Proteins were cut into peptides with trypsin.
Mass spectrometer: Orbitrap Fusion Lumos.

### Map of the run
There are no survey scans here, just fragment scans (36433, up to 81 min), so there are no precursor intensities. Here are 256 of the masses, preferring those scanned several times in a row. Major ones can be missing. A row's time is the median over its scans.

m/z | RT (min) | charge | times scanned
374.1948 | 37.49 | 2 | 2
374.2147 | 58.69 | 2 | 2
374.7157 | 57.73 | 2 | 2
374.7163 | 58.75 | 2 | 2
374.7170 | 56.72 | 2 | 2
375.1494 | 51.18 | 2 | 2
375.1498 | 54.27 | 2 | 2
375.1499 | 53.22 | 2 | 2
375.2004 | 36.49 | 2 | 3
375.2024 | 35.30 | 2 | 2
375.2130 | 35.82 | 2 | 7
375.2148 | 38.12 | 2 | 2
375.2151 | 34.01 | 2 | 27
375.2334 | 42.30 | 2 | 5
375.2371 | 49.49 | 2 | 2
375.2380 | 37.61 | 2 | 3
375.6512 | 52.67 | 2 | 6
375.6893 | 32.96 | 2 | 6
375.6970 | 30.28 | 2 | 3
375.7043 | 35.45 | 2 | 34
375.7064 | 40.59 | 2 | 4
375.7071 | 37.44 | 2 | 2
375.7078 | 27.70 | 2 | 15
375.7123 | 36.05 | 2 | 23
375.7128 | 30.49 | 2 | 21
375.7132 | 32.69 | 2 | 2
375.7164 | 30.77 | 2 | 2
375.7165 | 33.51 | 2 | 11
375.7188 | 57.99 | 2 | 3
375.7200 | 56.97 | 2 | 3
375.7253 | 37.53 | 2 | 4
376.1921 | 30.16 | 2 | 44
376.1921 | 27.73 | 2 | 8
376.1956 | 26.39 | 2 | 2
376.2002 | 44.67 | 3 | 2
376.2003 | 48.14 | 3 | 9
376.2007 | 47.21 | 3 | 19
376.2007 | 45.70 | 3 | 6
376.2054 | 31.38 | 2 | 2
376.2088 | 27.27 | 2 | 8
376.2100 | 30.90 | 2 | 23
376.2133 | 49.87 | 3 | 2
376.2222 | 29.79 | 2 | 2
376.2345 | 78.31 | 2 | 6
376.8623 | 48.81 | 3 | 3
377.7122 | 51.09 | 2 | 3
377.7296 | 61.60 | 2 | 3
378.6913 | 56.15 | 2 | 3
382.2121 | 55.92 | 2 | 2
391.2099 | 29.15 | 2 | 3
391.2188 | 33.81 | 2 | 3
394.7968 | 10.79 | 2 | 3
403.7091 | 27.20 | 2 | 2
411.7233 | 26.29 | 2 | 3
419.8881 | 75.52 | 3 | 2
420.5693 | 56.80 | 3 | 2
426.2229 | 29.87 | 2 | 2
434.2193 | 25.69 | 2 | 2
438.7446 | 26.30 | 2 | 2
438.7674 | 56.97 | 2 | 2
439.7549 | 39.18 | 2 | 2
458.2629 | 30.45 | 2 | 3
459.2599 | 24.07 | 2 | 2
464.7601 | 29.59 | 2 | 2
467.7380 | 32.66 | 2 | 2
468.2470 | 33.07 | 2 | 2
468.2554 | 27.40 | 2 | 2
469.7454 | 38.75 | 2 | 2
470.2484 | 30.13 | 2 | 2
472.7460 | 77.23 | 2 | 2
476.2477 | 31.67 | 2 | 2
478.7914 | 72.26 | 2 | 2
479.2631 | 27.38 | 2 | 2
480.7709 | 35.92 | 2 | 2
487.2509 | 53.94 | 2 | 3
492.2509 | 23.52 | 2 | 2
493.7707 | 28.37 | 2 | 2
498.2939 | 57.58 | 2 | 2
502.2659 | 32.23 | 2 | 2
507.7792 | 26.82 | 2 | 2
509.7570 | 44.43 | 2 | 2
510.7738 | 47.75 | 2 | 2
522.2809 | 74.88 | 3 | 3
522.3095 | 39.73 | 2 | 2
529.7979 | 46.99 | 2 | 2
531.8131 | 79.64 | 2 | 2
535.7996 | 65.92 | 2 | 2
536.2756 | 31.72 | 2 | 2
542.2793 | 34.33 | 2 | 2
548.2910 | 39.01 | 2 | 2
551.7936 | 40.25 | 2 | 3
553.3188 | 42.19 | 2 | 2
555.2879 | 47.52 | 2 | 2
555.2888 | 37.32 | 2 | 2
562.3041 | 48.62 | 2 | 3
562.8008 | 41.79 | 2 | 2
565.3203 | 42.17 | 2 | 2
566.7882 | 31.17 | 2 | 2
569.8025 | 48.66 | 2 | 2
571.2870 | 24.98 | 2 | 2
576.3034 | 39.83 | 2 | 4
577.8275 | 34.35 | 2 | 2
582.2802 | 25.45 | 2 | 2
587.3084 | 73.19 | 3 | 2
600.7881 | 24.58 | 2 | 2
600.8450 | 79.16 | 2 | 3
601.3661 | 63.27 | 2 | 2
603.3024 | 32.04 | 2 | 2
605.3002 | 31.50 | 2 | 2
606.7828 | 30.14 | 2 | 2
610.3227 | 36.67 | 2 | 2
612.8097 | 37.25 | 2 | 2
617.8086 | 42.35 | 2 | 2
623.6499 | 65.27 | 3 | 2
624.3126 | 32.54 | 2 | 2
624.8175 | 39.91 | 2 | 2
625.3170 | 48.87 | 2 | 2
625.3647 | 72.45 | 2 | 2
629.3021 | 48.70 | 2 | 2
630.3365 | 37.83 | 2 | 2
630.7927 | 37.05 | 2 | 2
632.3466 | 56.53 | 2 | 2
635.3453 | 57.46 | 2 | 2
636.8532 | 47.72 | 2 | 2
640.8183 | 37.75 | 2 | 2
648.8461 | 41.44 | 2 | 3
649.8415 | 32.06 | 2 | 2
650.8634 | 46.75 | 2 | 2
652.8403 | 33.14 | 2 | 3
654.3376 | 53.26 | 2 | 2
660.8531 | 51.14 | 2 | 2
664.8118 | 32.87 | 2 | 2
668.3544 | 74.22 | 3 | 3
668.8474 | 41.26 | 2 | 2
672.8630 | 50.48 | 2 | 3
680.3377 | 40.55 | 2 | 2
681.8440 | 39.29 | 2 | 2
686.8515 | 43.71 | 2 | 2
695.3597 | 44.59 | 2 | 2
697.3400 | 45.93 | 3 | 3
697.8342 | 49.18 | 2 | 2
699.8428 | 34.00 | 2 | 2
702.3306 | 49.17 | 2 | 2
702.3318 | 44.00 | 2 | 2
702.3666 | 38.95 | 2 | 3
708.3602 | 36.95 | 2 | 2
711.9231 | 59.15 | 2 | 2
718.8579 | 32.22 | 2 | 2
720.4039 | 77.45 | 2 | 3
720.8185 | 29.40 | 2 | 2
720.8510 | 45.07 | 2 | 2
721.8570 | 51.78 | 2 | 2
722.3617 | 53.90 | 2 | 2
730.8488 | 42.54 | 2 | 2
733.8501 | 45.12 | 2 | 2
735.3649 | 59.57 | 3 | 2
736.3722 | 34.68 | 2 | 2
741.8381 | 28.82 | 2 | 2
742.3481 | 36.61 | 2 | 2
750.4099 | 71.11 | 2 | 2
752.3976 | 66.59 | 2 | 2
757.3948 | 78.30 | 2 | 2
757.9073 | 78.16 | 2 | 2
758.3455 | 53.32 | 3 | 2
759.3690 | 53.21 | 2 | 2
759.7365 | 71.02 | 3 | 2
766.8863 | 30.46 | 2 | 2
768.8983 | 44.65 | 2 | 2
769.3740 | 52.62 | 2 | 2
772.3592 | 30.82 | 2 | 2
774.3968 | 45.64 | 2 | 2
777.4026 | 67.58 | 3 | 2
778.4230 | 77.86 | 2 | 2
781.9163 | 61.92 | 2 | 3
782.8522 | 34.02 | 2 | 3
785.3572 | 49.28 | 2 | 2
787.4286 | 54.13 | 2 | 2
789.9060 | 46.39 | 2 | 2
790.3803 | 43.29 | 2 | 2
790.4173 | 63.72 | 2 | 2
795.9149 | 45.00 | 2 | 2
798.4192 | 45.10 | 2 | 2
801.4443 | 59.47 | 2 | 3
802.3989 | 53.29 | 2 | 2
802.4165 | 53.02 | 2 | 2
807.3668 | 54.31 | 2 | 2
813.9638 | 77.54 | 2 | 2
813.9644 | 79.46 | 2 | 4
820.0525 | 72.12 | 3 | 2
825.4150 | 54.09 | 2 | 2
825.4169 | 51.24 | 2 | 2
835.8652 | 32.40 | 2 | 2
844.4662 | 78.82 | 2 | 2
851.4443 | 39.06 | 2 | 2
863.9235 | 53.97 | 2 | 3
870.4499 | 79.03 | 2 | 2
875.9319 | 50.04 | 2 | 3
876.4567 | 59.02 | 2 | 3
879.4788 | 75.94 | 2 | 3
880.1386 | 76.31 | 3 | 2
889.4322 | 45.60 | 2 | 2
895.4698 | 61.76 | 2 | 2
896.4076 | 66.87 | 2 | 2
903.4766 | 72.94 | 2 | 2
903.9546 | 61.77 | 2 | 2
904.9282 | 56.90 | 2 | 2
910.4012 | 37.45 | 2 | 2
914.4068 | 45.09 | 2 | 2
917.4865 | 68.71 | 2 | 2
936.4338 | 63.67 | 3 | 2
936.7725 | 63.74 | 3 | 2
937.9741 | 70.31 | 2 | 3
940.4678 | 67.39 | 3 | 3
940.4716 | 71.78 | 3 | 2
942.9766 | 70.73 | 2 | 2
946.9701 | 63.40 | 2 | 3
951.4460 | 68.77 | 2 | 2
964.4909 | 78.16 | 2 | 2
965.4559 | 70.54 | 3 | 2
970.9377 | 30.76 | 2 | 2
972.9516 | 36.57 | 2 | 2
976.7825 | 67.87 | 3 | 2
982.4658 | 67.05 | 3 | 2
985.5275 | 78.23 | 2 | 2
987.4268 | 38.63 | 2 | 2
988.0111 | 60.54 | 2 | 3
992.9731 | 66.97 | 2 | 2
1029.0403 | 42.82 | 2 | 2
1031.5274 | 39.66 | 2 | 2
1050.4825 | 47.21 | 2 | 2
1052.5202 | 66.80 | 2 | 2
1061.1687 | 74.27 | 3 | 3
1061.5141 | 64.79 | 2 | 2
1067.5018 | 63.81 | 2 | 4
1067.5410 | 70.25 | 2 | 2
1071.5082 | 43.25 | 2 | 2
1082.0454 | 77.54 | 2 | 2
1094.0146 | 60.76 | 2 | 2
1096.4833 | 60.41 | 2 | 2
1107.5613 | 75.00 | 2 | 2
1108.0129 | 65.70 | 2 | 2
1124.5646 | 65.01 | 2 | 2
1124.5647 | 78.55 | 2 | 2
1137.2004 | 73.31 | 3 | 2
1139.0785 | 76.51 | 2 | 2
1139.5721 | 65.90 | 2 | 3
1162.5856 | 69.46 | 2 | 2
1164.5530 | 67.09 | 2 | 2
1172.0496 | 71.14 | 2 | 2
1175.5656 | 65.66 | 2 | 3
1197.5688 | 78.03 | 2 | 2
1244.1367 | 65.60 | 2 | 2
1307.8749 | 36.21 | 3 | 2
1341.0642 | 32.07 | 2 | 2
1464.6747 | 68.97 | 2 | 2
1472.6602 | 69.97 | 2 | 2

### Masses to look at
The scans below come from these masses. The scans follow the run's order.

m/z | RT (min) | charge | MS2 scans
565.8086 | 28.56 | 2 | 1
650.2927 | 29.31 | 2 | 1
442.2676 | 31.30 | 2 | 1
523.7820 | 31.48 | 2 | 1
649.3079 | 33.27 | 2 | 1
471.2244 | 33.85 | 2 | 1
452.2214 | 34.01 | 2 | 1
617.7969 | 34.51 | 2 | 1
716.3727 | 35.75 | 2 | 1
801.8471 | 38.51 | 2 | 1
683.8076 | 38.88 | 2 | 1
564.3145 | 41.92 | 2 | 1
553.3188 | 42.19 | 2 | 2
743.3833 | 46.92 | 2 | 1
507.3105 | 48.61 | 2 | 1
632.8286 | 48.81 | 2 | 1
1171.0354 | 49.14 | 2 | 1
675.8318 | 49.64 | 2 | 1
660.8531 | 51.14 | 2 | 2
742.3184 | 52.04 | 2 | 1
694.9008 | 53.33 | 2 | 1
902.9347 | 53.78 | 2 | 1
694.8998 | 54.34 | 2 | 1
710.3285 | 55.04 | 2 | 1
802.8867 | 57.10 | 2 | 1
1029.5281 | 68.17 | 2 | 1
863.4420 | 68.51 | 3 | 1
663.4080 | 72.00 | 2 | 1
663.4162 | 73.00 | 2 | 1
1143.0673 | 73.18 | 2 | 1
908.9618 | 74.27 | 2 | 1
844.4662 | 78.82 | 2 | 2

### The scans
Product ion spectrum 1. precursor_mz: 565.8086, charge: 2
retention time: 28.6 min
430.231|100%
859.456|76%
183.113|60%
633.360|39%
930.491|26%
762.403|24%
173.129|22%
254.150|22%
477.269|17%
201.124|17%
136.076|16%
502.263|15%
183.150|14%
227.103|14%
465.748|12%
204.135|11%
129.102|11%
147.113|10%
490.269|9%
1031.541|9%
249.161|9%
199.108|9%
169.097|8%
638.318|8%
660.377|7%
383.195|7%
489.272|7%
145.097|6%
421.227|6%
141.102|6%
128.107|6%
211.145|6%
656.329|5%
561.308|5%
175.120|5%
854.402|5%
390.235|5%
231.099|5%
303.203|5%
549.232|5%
Putative peptide: VTAPEGVSSVGK (near certain, 99%)
Fragment assignments: [(430.231, "y9²⁺"), (859.456, "y9"), (183.113, "b2-H2O"), (633.360, "y7"), (930.491, "y10"), (762.403, "y8"), (173.129, "a2"), (254.150, "b3-H2O"), (477.269, "y5"), (201.124, "b2"), (227.103, "internal-PE"), (465.748, "y10²⁺"), (204.135, "y2"), (129.102, "y1-H2O"), (147.113, "y1"), (1031.541, "y11"), (199.108, "internal-PE-CO"), (169.097, "internal-AP"), (383.195, "internal-PEGV"), (421.227, "y9-H2O²⁺"), (141.102, "internal-AP-CO"), (390.235, "y4"), (303.203, "y3")]

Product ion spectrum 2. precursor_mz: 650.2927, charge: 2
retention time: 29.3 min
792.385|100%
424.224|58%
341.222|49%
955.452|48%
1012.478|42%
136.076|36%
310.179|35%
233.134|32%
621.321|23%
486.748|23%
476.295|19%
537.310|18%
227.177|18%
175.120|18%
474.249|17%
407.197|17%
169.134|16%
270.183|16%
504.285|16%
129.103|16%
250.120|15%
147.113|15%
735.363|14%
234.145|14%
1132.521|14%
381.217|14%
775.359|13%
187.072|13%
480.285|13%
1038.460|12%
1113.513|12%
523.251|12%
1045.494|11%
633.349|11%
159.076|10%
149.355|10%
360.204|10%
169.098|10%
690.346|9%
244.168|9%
Putative peptide: ADTGYGNFNNAR (near certain, 99%)
Fragment assignments: [(792.385, "y7"), (955.452, "y8"), (1012.478, "y9"), (136.076, "imm(Y)"), (621.321, "y5"), (175.120, "y1"), (474.249, "y4"), (735.363, "y6"), (775.359, "y7-NH3"), (187.072, "b2"), (1113.513, "y10"), (159.076, "a2"), (360.204, "y3")]

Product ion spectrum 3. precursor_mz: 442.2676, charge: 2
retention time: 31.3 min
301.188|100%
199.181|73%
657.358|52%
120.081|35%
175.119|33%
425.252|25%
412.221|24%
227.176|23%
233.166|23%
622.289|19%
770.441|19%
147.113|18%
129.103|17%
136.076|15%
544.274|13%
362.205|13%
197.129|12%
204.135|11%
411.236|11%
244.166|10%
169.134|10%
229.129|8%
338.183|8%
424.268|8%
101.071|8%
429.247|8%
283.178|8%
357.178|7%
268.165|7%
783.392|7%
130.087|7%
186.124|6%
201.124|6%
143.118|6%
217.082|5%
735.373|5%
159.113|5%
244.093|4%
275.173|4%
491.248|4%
Putative peptide: IILDQPGK (near certain, 99%)
Fragment assignments: [(301.188, "y3"), (199.181, "a2"), (657.358, "y6"), (412.221, "y4-NH3"), (227.176, "b2"), (770.441, "y7"), (147.113, "y1"), (129.103, "y1-H2O"), (544.274, "y5"), (204.135, "y2"), (411.236, "y4-H2O"), (101.071, "imm(Q)"), (429.247, "y4"), (283.178, "y3-H2O"), (357.178, "internal-LDQ"), (130.087, "y1-NH3"), (186.124, "y2-H2O"), (244.093, "internal-DQ")]

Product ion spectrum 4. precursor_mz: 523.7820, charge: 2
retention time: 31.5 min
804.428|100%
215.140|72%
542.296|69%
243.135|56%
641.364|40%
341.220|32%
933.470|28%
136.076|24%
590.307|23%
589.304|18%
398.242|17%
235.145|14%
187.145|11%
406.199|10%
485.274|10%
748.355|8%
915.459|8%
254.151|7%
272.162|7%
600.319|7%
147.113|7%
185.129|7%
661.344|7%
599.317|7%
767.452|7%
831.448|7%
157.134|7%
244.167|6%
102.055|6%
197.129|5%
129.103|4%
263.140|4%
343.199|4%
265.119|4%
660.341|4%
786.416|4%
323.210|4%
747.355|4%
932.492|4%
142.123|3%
Putative peptide: LEYVGSGPPK (near certain, 99%)
Fragment assignments: [(804.428, "y8"), (215.140, "a2"), (542.296, "y6"), (243.135, "b2"), (641.364, "y7"), (341.220, "y3"), (933.470, "y9"), (136.076, "imm(Y)"), (398.242, "y4"), (406.199, "b3"), (485.274, "y5"), (915.459, "y9-H2O"), (147.113, "y1"), (244.167, "y2"), (102.055, "imm(E)"), (129.103, "y1-H2O"), (263.140, "y6-NH3²⁺"), (786.416, "y8-H2O"), (323.210, "y3-H2O")]

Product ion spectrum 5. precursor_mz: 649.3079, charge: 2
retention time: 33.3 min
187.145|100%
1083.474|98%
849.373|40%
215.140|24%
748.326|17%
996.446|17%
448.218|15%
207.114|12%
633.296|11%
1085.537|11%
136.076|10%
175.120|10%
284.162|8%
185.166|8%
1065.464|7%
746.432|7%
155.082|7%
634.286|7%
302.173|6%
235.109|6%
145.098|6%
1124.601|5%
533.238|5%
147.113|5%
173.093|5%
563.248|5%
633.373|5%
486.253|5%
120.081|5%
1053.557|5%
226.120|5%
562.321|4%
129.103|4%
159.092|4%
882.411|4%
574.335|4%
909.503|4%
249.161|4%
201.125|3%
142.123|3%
Putative peptide: TISFTNADGSER (near certain, 99%)
Fragment assignments: [(187.145, "a2"), (1083.474, "y10"), (849.373, "y8"), (215.140, "b2"), (748.326, "y7"), (996.446, "y9"), (448.218, "y4"), (207.114, "internal-SF-CO"), (175.120, "y1"), (284.162, "b3-H2O"), (1065.464, "y10-H2O"), (634.286, "y6"), (302.173, "b3"), (235.109, "internal-SF"), (533.238, "y10-H2O²⁺"), (563.248, "y5"), (120.081, "imm(F)"), (201.125, "internal-IS")]

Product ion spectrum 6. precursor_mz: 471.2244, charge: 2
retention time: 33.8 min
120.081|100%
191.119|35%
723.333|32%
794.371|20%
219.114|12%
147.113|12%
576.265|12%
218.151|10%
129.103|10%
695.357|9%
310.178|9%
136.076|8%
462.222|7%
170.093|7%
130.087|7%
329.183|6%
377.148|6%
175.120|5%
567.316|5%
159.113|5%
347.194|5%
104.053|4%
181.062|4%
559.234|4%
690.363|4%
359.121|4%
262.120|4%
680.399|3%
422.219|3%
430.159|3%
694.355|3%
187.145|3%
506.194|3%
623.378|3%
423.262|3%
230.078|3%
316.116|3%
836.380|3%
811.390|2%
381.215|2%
Putative peptide: FAFNDEAK (near certain, 99%)
Fragment assignments: [(120.081, "imm(F)"), (191.119, "a2"), (723.333, "y6"), (794.371, "y7"), (219.114, "b2"), (147.113, "y1"), (576.265, "y5"), (218.151, "y2"), (129.103, "y1-H2O"), (462.222, "y4"), (130.087, "y1-NH3"), (329.183, "y3-H2O"), (377.148, "internal-FND"), (347.194, "y3"), (559.234, "y5-NH3"), (359.121, "internal-NDE"), (262.120, "internal-FN"), (430.159, "internal-NDEA"), (506.194, "internal-FNDE"), (230.078, "internal-ND"), (316.116, "internal-DEA")]

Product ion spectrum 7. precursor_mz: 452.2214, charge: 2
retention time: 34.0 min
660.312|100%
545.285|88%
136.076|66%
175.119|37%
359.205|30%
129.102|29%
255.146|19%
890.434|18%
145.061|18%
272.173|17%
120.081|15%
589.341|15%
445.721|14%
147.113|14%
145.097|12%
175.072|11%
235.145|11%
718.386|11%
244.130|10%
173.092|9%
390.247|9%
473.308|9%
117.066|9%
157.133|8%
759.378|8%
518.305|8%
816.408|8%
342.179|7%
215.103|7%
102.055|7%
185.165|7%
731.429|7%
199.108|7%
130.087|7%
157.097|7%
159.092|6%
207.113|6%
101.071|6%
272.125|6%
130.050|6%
Putative peptide: SGVDWSPR (near certain, 99%)
Fragment assignments: [(660.312, "y5"), (545.285, "y4"), (175.119, "y1"), (359.205, "y3"), (129.102, "internal-GV-CO"), (255.146, "y2-NH3"), (145.061, "b2"), (272.173, "y2"), (244.130, "b3"), (117.066, "a2"), (759.378, "y6"), (816.408, "y7"), (342.179, "y3-NH3"), (215.103, "internal-VD"), (157.097, "internal-GV"), (159.092, "imm(W)"), (272.125, "internal-GVD")]

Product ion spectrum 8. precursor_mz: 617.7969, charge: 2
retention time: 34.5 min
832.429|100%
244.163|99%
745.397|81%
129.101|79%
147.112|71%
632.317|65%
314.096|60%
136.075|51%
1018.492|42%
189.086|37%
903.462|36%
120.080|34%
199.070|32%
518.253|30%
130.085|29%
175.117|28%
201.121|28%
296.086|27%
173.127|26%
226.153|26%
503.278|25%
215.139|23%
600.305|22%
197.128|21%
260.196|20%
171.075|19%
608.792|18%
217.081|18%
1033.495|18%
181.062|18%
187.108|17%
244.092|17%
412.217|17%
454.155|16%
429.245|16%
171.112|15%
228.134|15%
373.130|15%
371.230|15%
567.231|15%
Putative peptide: ESDASLEDQLK (near certain, 99%)
Fragment assignments: [(832.429, "y7"), (745.397, "y6"), (129.101, "y1-H2O"), (147.112, "y1"), (632.317, "y5"), (314.096, "b3-H2O"), (1018.492, "y9"), (189.086, "a2"), (903.462, "y8"), (199.070, "b2-H2O"), (130.085, "y1-NH3"), (201.121, "internal-SL"), (173.127, "internal-SL-CO"), (503.278, "y4"), (260.196, "y2"), (608.792, "precursor-H2O²⁺"), (217.081, "b2"), (244.092, "internal-DQ"), (373.130, "internal-EDQ"), (371.230, "y3-NH3")]

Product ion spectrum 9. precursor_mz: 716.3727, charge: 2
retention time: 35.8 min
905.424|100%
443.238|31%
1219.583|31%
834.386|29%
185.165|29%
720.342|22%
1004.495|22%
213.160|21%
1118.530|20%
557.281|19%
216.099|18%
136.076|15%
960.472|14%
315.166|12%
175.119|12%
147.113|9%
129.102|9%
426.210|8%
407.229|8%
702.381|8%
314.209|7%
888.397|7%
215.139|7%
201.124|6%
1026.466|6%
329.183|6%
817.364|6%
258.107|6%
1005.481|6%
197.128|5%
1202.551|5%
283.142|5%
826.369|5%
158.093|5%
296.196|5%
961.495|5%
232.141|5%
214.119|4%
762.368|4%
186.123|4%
Putative peptide: VLTNVANYNPNGR (near certain, 99%)
Fragment assignments: [(905.424, "y8"), (443.238, "y4"), (1219.583, "y11"), (834.386, "y7"), (185.165, "a2"), (720.342, "y6"), (1004.495, "y9"), (213.160, "b2"), (1118.530, "y10"), (557.281, "y5"), (216.099, "internal-TN"), (136.076, "imm(Y)"), (315.166, "internal-TNV"), (175.119, "y1"), (426.210, "y4-NH3"), (314.209, "b3"), (888.397, "y8-NH3"), (215.139, "internal-LT"), (329.183, "internal-LTN"), (817.364, "y7-NH3"), (197.128, "internal-LT-H2O"), (1202.551, "y11-NH3"), (158.093, "y1-NH3"), (296.196, "b3-H2O"), (232.141, "y2"), (214.119, "internal-NV"), (186.123, "internal-NV-CO")]

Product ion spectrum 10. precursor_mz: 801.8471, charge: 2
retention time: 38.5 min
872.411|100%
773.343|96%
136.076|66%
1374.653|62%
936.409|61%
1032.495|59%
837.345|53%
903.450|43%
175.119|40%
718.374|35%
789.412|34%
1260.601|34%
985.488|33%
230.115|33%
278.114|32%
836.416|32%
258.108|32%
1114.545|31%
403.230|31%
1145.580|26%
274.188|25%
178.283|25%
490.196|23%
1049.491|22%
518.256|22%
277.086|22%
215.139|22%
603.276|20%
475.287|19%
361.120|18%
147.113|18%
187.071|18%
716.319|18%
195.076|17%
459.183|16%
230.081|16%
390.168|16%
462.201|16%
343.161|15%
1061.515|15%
Putative peptide: GGYM(+15.99)EIVGM(+15.99)DDEVR (near certain, 99%)
Fragment assignments: [(872.411, "y8-CH4SO"), (773.343, "y13²⁺"), (136.076, "imm(Y)"), (936.409, "y8"), (837.345, "y7"), (175.119, "y1"), (278.114, "b3"), (1114.545, "y10-CH4SO"), (403.230, "y3"), (274.188, "y2"), (490.196, "b5-CH4SO"), (1049.491, "y9"), (518.256, "y4"), (603.276, "b6-CH4SO"), (716.319, "y6-CH4SO"), (390.168, "internal-M(+15.99)EI")]

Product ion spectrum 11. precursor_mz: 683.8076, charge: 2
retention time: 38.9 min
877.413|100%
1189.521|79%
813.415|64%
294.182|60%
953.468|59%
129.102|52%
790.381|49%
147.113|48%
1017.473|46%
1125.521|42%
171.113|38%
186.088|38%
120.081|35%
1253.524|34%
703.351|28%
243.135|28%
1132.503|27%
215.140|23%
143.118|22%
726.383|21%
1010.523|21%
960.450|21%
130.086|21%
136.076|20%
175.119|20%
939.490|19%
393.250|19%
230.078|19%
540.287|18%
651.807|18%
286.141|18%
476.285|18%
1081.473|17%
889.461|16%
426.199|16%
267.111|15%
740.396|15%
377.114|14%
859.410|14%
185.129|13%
Putative peptide: IGDGM(+15.99)SSYM(+15.99)VFK (near certain, 99%)
Fragment assignments: [(877.413, "y7"), (1189.521, "y11-CH4SO"), (813.415, "y7-CH4SO"), (294.182, "y2"), (129.102, "y1-H2O"), (790.381, "y6"), (147.113, "y1"), (1017.473, "y9-CH4SO"), (171.113, "b2"), (120.081, "imm(F)"), (1253.524, "y11"), (703.351, "y5"), (1132.503, "y10-CH4SO"), (143.118, "a2"), (726.383, "y6-CH4SO"), (960.450, "y8-CH4SO"), (130.086, "y1-NH3"), (136.076, "imm(Y)"), (393.250, "y3"), (230.078, "internal-GDG"), (540.287, "y4"), (651.807, "precursor-CH4SO²⁺"), (286.141, "b3"), (476.285, "y4-CH4SO"), (1081.473, "y9"), (426.199, "b5-CH4SO"), (377.114, "internal-GDGM(+15.99)"), (859.410, "y7-H2O")]

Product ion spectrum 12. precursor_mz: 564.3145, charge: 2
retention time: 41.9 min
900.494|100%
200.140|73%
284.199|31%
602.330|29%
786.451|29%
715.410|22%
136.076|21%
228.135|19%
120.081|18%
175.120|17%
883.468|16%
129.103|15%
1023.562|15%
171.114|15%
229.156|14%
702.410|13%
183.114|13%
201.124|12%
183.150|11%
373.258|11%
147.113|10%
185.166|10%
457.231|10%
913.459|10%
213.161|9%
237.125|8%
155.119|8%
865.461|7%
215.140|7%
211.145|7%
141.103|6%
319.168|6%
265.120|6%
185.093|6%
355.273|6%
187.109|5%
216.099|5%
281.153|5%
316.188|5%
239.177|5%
Putative peptide: NINAINDVVR (near certain, 99%)
Fragment assignments: [(900.494, "y8"), (200.140, "a2"), (602.330, "y5"), (786.451, "y7"), (715.410, "y6"), (228.135, "b2"), (175.120, "y1"), (883.468, "y8-NH3"), (373.258, "y3")]

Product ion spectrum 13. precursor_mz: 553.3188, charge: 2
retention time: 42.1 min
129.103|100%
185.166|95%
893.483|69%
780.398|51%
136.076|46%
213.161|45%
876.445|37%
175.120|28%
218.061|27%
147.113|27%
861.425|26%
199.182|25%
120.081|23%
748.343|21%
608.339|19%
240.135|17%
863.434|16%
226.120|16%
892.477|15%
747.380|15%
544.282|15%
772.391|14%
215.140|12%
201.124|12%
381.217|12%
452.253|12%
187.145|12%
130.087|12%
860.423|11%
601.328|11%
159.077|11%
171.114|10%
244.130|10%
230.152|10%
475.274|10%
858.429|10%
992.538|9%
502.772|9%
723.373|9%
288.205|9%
Putative peptide: LVLGDGVAYAK (near certain, 99%)
Fragment assignments: [(129.103, "y1-H2O"), (185.166, "a2"), (893.483, "y9"), (780.398, "y8"), (136.076, "imm(Y)"), (213.161, "b2"), (876.445, "y9-NH3"), (147.113, "y1"), (608.339, "y6"), (201.124, "y2-NH3"), (381.217, "y3"), (452.253, "y4"), (130.087, "y1-NH3"), (171.114, "internal-LG"), (992.538, "y10"), (723.373, "y7")]

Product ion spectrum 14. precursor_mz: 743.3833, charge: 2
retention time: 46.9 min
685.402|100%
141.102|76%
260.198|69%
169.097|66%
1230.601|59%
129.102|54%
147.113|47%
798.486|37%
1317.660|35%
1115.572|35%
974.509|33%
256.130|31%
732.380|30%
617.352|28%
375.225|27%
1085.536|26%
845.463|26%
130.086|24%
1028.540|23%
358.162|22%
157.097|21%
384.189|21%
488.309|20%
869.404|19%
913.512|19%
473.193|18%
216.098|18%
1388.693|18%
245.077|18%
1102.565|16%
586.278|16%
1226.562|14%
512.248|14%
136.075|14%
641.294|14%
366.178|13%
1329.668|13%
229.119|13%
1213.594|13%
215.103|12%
Putative peptide: PASQQELDELDLK (very likely, 90%)
Fragment assignments: [(141.102, "a2"), (260.198, "y2"), (169.097, "b2"), (129.102, "y1-H2O"), (147.113, "y1"), (1317.660, "y11"), (974.509, "y8"), (256.130, "b3"), (732.380, "y6"), (617.352, "y5"), (375.225, "y3"), (1085.536, "y9-NH3"), (845.463, "y7"), (130.086, "y1-NH3"), (358.162, "internal-ELD"), (384.189, "b4"), (488.309, "y4"), (869.404, "b8"), (473.193, "internal-DELD"), (216.098, "internal-SQ"), (1388.693, "y12"), (245.077, "internal-DE"), (1102.565, "y9"), (1226.562, "b11"), (512.248, "b5"), (641.294, "b6"), (366.178, "b4-H2O"), (229.119, "internal-LD"), (1213.594, "y10-NH3")]

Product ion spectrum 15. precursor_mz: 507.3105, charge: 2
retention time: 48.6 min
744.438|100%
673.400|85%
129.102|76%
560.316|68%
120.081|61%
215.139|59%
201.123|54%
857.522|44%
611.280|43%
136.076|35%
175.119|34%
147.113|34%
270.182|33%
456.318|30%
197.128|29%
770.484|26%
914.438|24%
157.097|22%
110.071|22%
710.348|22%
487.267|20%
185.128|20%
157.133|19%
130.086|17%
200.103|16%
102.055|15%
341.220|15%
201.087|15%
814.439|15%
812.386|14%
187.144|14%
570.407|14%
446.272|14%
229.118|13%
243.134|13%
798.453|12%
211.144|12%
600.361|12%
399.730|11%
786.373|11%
Putative peptide: GVLAINTLGR (near certain, 99%)
Fragment assignments: [(744.438, "y7"), (673.400, "y6"), (129.102, "a2"), (560.316, "y5"), (215.139, "internal-TL"), (857.522, "y8"), (175.119, "y1"), (270.182, "b3"), (197.128, "internal-TL-H2O"), (157.097, "b2"), (185.128, "internal-LA"), (157.133, "internal-LA-CO"), (341.220, "b4"), (187.144, "internal-TL-CO"), (446.272, "y4")]

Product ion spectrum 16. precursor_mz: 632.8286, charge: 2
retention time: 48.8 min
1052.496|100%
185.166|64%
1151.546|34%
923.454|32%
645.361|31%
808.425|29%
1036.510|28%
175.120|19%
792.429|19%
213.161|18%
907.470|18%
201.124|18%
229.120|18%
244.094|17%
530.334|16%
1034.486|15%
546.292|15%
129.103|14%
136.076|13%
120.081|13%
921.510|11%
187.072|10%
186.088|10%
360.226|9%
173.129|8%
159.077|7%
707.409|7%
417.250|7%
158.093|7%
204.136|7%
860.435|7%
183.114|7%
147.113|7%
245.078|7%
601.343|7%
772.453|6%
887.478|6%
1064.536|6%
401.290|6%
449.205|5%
Putative peptide: ISGFADDVEALK (very likely, 90%)
Fragment assignments: [(1151.546, "y11"), (201.124, "b2"), (129.103, "y1-H2O"), (120.081, "imm(F)"), (173.129, "a2"), (860.435, "y8"), (183.114, "b2-H2O"), (147.113, "y1"), (1064.536, "y10")]

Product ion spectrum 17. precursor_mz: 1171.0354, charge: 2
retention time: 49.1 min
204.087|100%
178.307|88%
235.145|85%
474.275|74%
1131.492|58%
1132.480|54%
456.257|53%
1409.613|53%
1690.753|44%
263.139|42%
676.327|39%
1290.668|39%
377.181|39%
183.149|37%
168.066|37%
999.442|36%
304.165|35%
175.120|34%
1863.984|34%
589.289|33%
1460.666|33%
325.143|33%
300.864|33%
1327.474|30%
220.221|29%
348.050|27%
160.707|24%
Putative peptide: YVNPLTEDTLDQM(+15.99)ESDGIER (very likely, 90%)
Fragment assignments: [(235.145, "a2"), (474.275, "y4"), (1131.492, "y10-CH4SO"), (456.257, "y4-H2O"), (1409.613, "y12"), (1690.753, "y15-CH4SO"), (263.139, "b2"), (676.327, "y6"), (377.181, "b3"), (304.165, "y2"), (175.120, "y1"), (589.289, "y5")]

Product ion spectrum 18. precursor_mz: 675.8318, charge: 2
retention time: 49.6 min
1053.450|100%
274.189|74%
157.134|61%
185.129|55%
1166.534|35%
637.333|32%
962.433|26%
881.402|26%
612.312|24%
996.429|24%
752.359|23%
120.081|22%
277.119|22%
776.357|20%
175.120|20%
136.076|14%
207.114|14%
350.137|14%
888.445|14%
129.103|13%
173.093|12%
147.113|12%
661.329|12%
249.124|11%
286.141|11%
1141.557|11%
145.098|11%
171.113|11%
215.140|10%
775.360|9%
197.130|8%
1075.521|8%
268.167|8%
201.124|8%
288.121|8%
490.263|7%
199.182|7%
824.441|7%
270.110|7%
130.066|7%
Putative peptide: SFDILEDQEVR (near certain, 98%)
Fragment assignments: [(274.189, "y2"), (120.081, "imm(F)"), (175.120, "y1"), (207.114, "a2"), (350.137, "b3"), (888.445, "y7"), (775.360, "y6")]

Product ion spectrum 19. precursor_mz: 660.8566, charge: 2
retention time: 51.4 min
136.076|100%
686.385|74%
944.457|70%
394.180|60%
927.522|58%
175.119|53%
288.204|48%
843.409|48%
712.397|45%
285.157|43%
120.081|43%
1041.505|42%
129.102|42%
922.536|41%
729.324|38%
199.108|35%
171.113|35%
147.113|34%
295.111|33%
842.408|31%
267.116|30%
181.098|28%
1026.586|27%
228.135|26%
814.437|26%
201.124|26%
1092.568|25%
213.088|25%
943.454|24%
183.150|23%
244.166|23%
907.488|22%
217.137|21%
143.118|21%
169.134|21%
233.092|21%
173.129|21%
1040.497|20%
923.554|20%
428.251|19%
Putative peptide: M(+15.99)FVLQPVSDIR (very likely, 90%)
Fragment assignments: [(686.385, "y6"), (394.180, "b3"), (927.522, "y8"), (175.119, "y1"), (288.204, "y2"), (120.081, "imm(F)"), (295.111, "b2"), (267.116, "a2"), (1026.586, "y9"), (814.437, "y7")]

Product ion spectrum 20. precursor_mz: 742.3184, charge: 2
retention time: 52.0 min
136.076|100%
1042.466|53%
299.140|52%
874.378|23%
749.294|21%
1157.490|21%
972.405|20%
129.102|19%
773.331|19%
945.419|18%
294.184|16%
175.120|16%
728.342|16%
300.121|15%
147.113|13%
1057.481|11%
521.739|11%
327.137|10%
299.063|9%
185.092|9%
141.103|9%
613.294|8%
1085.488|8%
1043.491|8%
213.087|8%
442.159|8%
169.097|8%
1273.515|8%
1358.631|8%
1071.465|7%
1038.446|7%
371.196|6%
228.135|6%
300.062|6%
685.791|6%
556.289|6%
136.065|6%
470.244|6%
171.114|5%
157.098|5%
Putative peptide: YYDPQTCGFDFK (near certain, 99%)
Fragment assignments: [(136.076, "imm(Y)"), (1042.466, "y9"), (299.140, "a2"), (1157.490, "y10"), (129.102, "y1-H2O"), (945.419, "y8"), (294.184, "y2"), (147.113, "y1"), (521.739, "y9²⁺"), (327.137, "b2"), (185.092, "internal-DP-CO"), (613.294, "y5"), (213.087, "internal-DP"), (442.159, "b3")]

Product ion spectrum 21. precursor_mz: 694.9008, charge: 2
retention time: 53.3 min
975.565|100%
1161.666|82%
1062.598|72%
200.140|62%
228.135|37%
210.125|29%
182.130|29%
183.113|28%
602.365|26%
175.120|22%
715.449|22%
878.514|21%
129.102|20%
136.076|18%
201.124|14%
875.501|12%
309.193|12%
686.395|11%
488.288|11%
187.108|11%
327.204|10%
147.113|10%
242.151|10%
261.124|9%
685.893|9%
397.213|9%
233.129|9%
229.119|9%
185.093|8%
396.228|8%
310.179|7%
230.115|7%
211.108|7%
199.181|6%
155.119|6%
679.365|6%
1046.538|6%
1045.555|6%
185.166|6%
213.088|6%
Putative peptide: unidentified

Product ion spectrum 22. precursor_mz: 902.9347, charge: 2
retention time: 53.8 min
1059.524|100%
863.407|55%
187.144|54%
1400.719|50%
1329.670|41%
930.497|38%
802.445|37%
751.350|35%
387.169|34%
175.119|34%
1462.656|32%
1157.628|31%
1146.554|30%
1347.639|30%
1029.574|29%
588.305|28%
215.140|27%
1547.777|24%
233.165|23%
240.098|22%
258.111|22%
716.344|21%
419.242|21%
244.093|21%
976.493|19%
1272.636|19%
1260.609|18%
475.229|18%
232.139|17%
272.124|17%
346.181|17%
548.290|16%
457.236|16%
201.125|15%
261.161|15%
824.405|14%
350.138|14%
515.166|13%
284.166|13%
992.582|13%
Putative peptide: TIQDSNSPVWEEPFR (near certain, 99%)
Fragment assignments: [(1059.524, "y8"), (863.407, "y6"), (187.144, "a2"), (175.119, "y1"), (1462.656, "y12"), (1146.554, "y9"), (1347.639, "y11"), (215.140, "b2"), (419.242, "y3"), (1260.609, "y10"), (548.290, "y4")]

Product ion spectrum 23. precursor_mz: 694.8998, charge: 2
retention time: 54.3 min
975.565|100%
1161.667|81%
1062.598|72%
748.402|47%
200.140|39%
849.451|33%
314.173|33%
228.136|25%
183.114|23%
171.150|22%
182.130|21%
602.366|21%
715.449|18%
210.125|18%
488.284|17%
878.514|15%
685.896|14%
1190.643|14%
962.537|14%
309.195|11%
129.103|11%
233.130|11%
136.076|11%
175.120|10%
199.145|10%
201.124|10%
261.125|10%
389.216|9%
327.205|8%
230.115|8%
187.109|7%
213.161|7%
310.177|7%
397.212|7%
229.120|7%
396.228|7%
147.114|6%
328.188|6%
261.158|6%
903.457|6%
Putative peptide: QVVSPYISQVVR(+14.02) (long shot, 25%)
Fragment assignments: [(975.565, "y8"), (1161.667, "y10"), (1062.598, "y9"), (200.140, "a2"), (228.136, "b2"), (183.114, "internal-IS-H2O"), (171.150, "internal-VV-CO"), (602.366, "y5"), (715.449, "y6"), (210.125, "b2-H2O"), (488.284, "y8²⁺"), (878.514, "y7"), (685.896, "precursor-H2O²⁺"), (309.195, "b3-H2O"), (233.130, "internal-PY-CO"), (136.076, "imm(Y)"), (199.145, "internal-VV"), (201.124, "internal-IS"), (261.125, "internal-PY"), (327.205, "b3"), (187.109, "internal-VS"), (310.177, "b3-NH3"), (397.212, "b4-NH3"), (396.228, "b4-H2O")]

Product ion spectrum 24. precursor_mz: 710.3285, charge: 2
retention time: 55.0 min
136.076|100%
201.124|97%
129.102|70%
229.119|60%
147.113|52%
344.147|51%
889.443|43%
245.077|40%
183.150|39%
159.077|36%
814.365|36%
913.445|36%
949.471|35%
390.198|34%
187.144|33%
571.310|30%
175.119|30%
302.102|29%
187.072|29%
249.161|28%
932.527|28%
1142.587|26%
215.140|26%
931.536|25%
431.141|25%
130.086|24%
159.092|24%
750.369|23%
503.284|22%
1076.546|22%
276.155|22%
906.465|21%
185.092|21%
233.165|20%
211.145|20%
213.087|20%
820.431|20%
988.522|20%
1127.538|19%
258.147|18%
Putative peptide: DADEVEAWINEK picked at isotope +1 (very likely, 90%); DLDYVLDM(+15.99)YEK (long shot, 5%)
The fragments do not clearly separate these candidates.
Fragment assignments for the first candidate: [(129.102, "y1-H2O"), (147.113, "y1"), (344.147, "internal-DEV"), (889.443, "y7"), (159.077, "a2"), (390.198, "y3"), (302.102, "b3"), (187.072, "b2"), (431.141, "b4"), (130.086, "y1-NH3"), (159.092, "imm(W)"), (503.284, "y4"), (276.155, "y2"), (258.147, "y2-H2O")]

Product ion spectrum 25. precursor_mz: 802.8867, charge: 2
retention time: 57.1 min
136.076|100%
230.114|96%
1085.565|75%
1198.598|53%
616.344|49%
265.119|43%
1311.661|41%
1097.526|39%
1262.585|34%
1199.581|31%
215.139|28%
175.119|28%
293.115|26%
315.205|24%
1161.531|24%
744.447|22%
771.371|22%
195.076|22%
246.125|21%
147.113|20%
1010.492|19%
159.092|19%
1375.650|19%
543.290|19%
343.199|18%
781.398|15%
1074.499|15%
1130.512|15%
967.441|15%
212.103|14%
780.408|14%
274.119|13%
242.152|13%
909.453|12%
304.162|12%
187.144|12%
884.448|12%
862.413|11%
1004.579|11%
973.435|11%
Putative peptide: TQLTSTEFM(+15.99)D(+14.02)VFR (toss-up, 50%); TQLTSTE(+14.02)FM(+15.99)DVFR (long shot, 35%)
The site of the modification is ambiguous.
Fragment assignments for the first candidate: [(230.114, "b2"), (1311.661, "y11-CH4SO"), (1097.526, "y9-CH4SO"), (1262.585, "y10"), (175.119, "y1"), (315.205, "a3"), (1161.531, "y9"), (1010.492, "y8-CH4SO"), (1375.650, "y11"), (343.199, "b3"), (1074.499, "y8"), (212.103, "b2-H2O"), (780.408, "y6-CH4SO"), (909.453, "y7-CH4SO"), (973.435, "y7")]

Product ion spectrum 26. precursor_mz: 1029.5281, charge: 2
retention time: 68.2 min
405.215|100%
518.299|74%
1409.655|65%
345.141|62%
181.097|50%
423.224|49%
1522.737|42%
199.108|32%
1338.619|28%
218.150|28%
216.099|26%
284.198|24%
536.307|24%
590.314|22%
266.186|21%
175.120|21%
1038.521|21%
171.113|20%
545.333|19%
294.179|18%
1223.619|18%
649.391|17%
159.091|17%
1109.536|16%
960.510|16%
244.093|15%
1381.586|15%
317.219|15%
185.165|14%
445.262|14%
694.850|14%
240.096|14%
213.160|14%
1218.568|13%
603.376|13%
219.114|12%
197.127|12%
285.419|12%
Putative peptide: (-17.03)-QLPTIIADNAGYDSADLVAK (very likely, 90%)
Fragment assignments: [(405.215, "b4-H2O"), (518.299, "b5-H2O"), (1409.655, "y14"), (181.097, "internal-PT-H2O"), (423.224, "b4"), (1522.737, "y15"), (199.108, "internal-PT"), (1338.619, "y13"), (218.150, "y2"), (284.198, "internal-LVA"), (536.307, "b5"), (171.113, "internal-VA"), (545.333, "y5"), (294.179, "a3"), (649.391, "b6"), (317.219, "y3"), (185.165, "internal-LV-CO"), (213.160, "internal-LV"), (197.127, "a2")]

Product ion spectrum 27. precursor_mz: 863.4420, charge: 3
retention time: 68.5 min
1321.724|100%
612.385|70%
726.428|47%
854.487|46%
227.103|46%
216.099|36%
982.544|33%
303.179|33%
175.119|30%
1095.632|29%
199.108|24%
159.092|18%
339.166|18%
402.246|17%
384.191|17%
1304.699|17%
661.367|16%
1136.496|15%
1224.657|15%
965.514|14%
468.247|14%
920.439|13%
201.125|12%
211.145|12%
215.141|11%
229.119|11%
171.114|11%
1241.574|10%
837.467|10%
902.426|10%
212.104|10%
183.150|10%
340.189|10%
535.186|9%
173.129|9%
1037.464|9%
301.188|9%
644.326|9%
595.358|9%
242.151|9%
Putative peptide: SGALSVEEFM(+15.99)SLPELQQNPLVQR (near certain, 99%)
Fragment assignments: [(1321.724, "y11"), (612.385, "y5"), (726.428, "y6"), (854.487, "y7"), (227.103, "internal-PE"), (216.099, "b3"), (982.544, "y8"), (303.179, "y2"), (175.119, "y1"), (1095.632, "y9"), (199.108, "internal-PE-CO"), (402.246, "y3"), (1304.699, "y11-NH3"), (661.367, "y11²⁺"), (1136.496, "b11-H2O"), (965.514, "y8-NH3"), (468.247, "internal-PELQ"), (920.439, "b9"), (201.125, "internal-LS"), (211.145, "internal-LP"), (229.119, "internal-VE"), (837.467, "y7-NH3"), (902.426, "b9-H2O"), (212.104, "internal-NP"), (183.150, "internal-LP-CO"), (340.189, "internal-LPE"), (173.129, "internal-LS-CO"), (644.326, "b7"), (595.358, "y5-NH3"), (242.151, "internal-LQ")]

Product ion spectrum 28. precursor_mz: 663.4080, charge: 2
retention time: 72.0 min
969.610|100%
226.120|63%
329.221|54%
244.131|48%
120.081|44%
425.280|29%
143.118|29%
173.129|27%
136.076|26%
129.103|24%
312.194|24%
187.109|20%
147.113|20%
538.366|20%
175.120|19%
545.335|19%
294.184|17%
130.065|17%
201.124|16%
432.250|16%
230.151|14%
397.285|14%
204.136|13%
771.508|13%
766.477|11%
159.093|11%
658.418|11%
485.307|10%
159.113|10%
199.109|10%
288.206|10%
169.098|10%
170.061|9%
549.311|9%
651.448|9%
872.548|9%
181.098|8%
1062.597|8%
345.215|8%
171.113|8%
Putative peptide: unidentified

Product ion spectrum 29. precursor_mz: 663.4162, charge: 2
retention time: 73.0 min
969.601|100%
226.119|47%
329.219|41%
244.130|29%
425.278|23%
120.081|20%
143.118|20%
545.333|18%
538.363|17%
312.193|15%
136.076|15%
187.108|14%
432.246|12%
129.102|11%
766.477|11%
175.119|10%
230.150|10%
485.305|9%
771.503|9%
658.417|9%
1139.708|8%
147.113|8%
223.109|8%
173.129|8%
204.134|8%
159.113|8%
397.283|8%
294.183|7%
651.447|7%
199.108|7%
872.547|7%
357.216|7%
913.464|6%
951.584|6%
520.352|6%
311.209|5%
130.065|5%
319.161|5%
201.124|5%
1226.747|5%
Putative peptide: no confident match

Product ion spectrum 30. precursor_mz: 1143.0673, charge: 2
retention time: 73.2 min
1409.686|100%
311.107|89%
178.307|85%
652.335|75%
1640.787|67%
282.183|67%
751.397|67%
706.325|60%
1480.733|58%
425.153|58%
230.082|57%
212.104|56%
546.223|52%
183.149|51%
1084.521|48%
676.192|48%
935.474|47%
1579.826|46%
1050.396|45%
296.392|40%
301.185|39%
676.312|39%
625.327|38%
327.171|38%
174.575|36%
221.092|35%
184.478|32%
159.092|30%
Putative peptide: YM(+15.99)NPAIVAPDAFDIVSFGVDK (very likely, 90%)
Fragment assignments: [(1409.686, "y13"), (311.107, "b2"), (652.335, "y6"), (282.183, "internal-PAI"), (751.397, "y7"), (706.325, "b6"), (1480.733, "y14"), (425.153, "b3"), (546.223, "internal-PDAFD"), (1579.826, "y15")]

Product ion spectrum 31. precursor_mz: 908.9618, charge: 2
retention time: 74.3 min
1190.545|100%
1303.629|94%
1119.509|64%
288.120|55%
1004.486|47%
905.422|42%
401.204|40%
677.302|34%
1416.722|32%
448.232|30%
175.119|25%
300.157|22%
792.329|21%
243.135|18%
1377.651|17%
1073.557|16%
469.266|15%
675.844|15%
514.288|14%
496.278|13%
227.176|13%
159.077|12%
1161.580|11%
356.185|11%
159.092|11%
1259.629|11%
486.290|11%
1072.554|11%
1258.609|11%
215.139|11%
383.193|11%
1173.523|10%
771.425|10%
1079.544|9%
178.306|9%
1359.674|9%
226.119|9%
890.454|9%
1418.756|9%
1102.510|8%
Putative peptide: not identified

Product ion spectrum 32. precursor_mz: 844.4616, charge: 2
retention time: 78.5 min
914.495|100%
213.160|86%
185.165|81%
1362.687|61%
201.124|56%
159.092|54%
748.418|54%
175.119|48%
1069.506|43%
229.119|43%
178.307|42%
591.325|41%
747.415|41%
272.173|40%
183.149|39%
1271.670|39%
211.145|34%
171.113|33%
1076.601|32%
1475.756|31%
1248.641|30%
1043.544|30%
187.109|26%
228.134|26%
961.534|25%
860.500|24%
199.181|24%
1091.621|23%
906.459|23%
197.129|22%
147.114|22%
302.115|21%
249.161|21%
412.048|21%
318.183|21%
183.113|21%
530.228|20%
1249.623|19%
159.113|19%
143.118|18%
Putative peptide: LVLNGDN(+0.98)TLGVAFTPR (toss-up, 60%); LVLN(+0.98)GDNTLGVAFTPR (long shot, 35%)
The site of the modification is ambiguous.
Fragment assignments for the first candidate: [(213.160, "b2"), (185.165, "a2"), (1362.687, "y13"), (175.119, "y1"), (591.325, "y5"), (747.415, "y7"), (272.173, "y2"), (1475.756, "y14"), (1248.641, "y12"), (228.134, "internal-GVA"), (961.534, "y9"), (860.500, "y8"), (318.183, "internal-VAF")]

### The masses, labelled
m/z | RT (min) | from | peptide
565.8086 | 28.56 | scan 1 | VTAPEGVSSVGK
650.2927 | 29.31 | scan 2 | ADTGYGNFNNAR
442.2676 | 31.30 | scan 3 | IILDQPGK
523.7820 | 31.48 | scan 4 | LEYVGSGPPK
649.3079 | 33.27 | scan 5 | TISFTNADGSER
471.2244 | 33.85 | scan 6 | FAFNDEAK
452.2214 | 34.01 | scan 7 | SGVDWSPR
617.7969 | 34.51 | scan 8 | ESDASLEDQLK
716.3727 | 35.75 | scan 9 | VLTNVANYNPNGR
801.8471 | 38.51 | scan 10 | GGYM(+15.99)EIVGM(+15.99)DDEVR
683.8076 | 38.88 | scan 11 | IGDGM(+15.99)SSYM(+15.99)VFK
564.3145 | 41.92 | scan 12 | NINAINDVVR
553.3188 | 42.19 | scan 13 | LVLGDGVAYAK
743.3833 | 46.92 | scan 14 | PASQQELDELDLK
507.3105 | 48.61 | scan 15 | GVLAINTLGR
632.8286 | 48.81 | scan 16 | ISGFADDVEALK
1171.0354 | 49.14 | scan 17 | YVNPLTEDTLDQM(+15.99)ESDGIER
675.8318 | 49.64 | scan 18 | SFDILEDQEVR
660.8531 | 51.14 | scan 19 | M(+15.99)FVLQPVSDIR
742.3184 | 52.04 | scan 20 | YYDPQTCGFDFK
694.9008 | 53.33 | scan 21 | no label
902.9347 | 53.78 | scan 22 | TIQDSNSPVWEEPFR
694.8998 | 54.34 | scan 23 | QVVSPYISQVVR(+14.02) (only a guess)
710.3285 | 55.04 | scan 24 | DADEVEAWINEK picked at isotope +1
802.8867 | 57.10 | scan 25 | TQLTSTEFM(+15.99)D(+14.02)VFR (site uncertain)
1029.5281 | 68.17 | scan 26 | (-17.03)-QLPTIIADNAGYDSADLVAK
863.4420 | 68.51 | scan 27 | SGALSVEEFM(+15.99)SLPELQQNPLVQR
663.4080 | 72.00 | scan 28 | no label
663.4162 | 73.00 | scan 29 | no label
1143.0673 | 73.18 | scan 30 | YM(+15.99)NPAIVAPDAFDIVSFGVDK
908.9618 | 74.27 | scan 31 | no label
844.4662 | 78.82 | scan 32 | LVLNGDN(+0.98)TLGVAFTPR (site uncertain)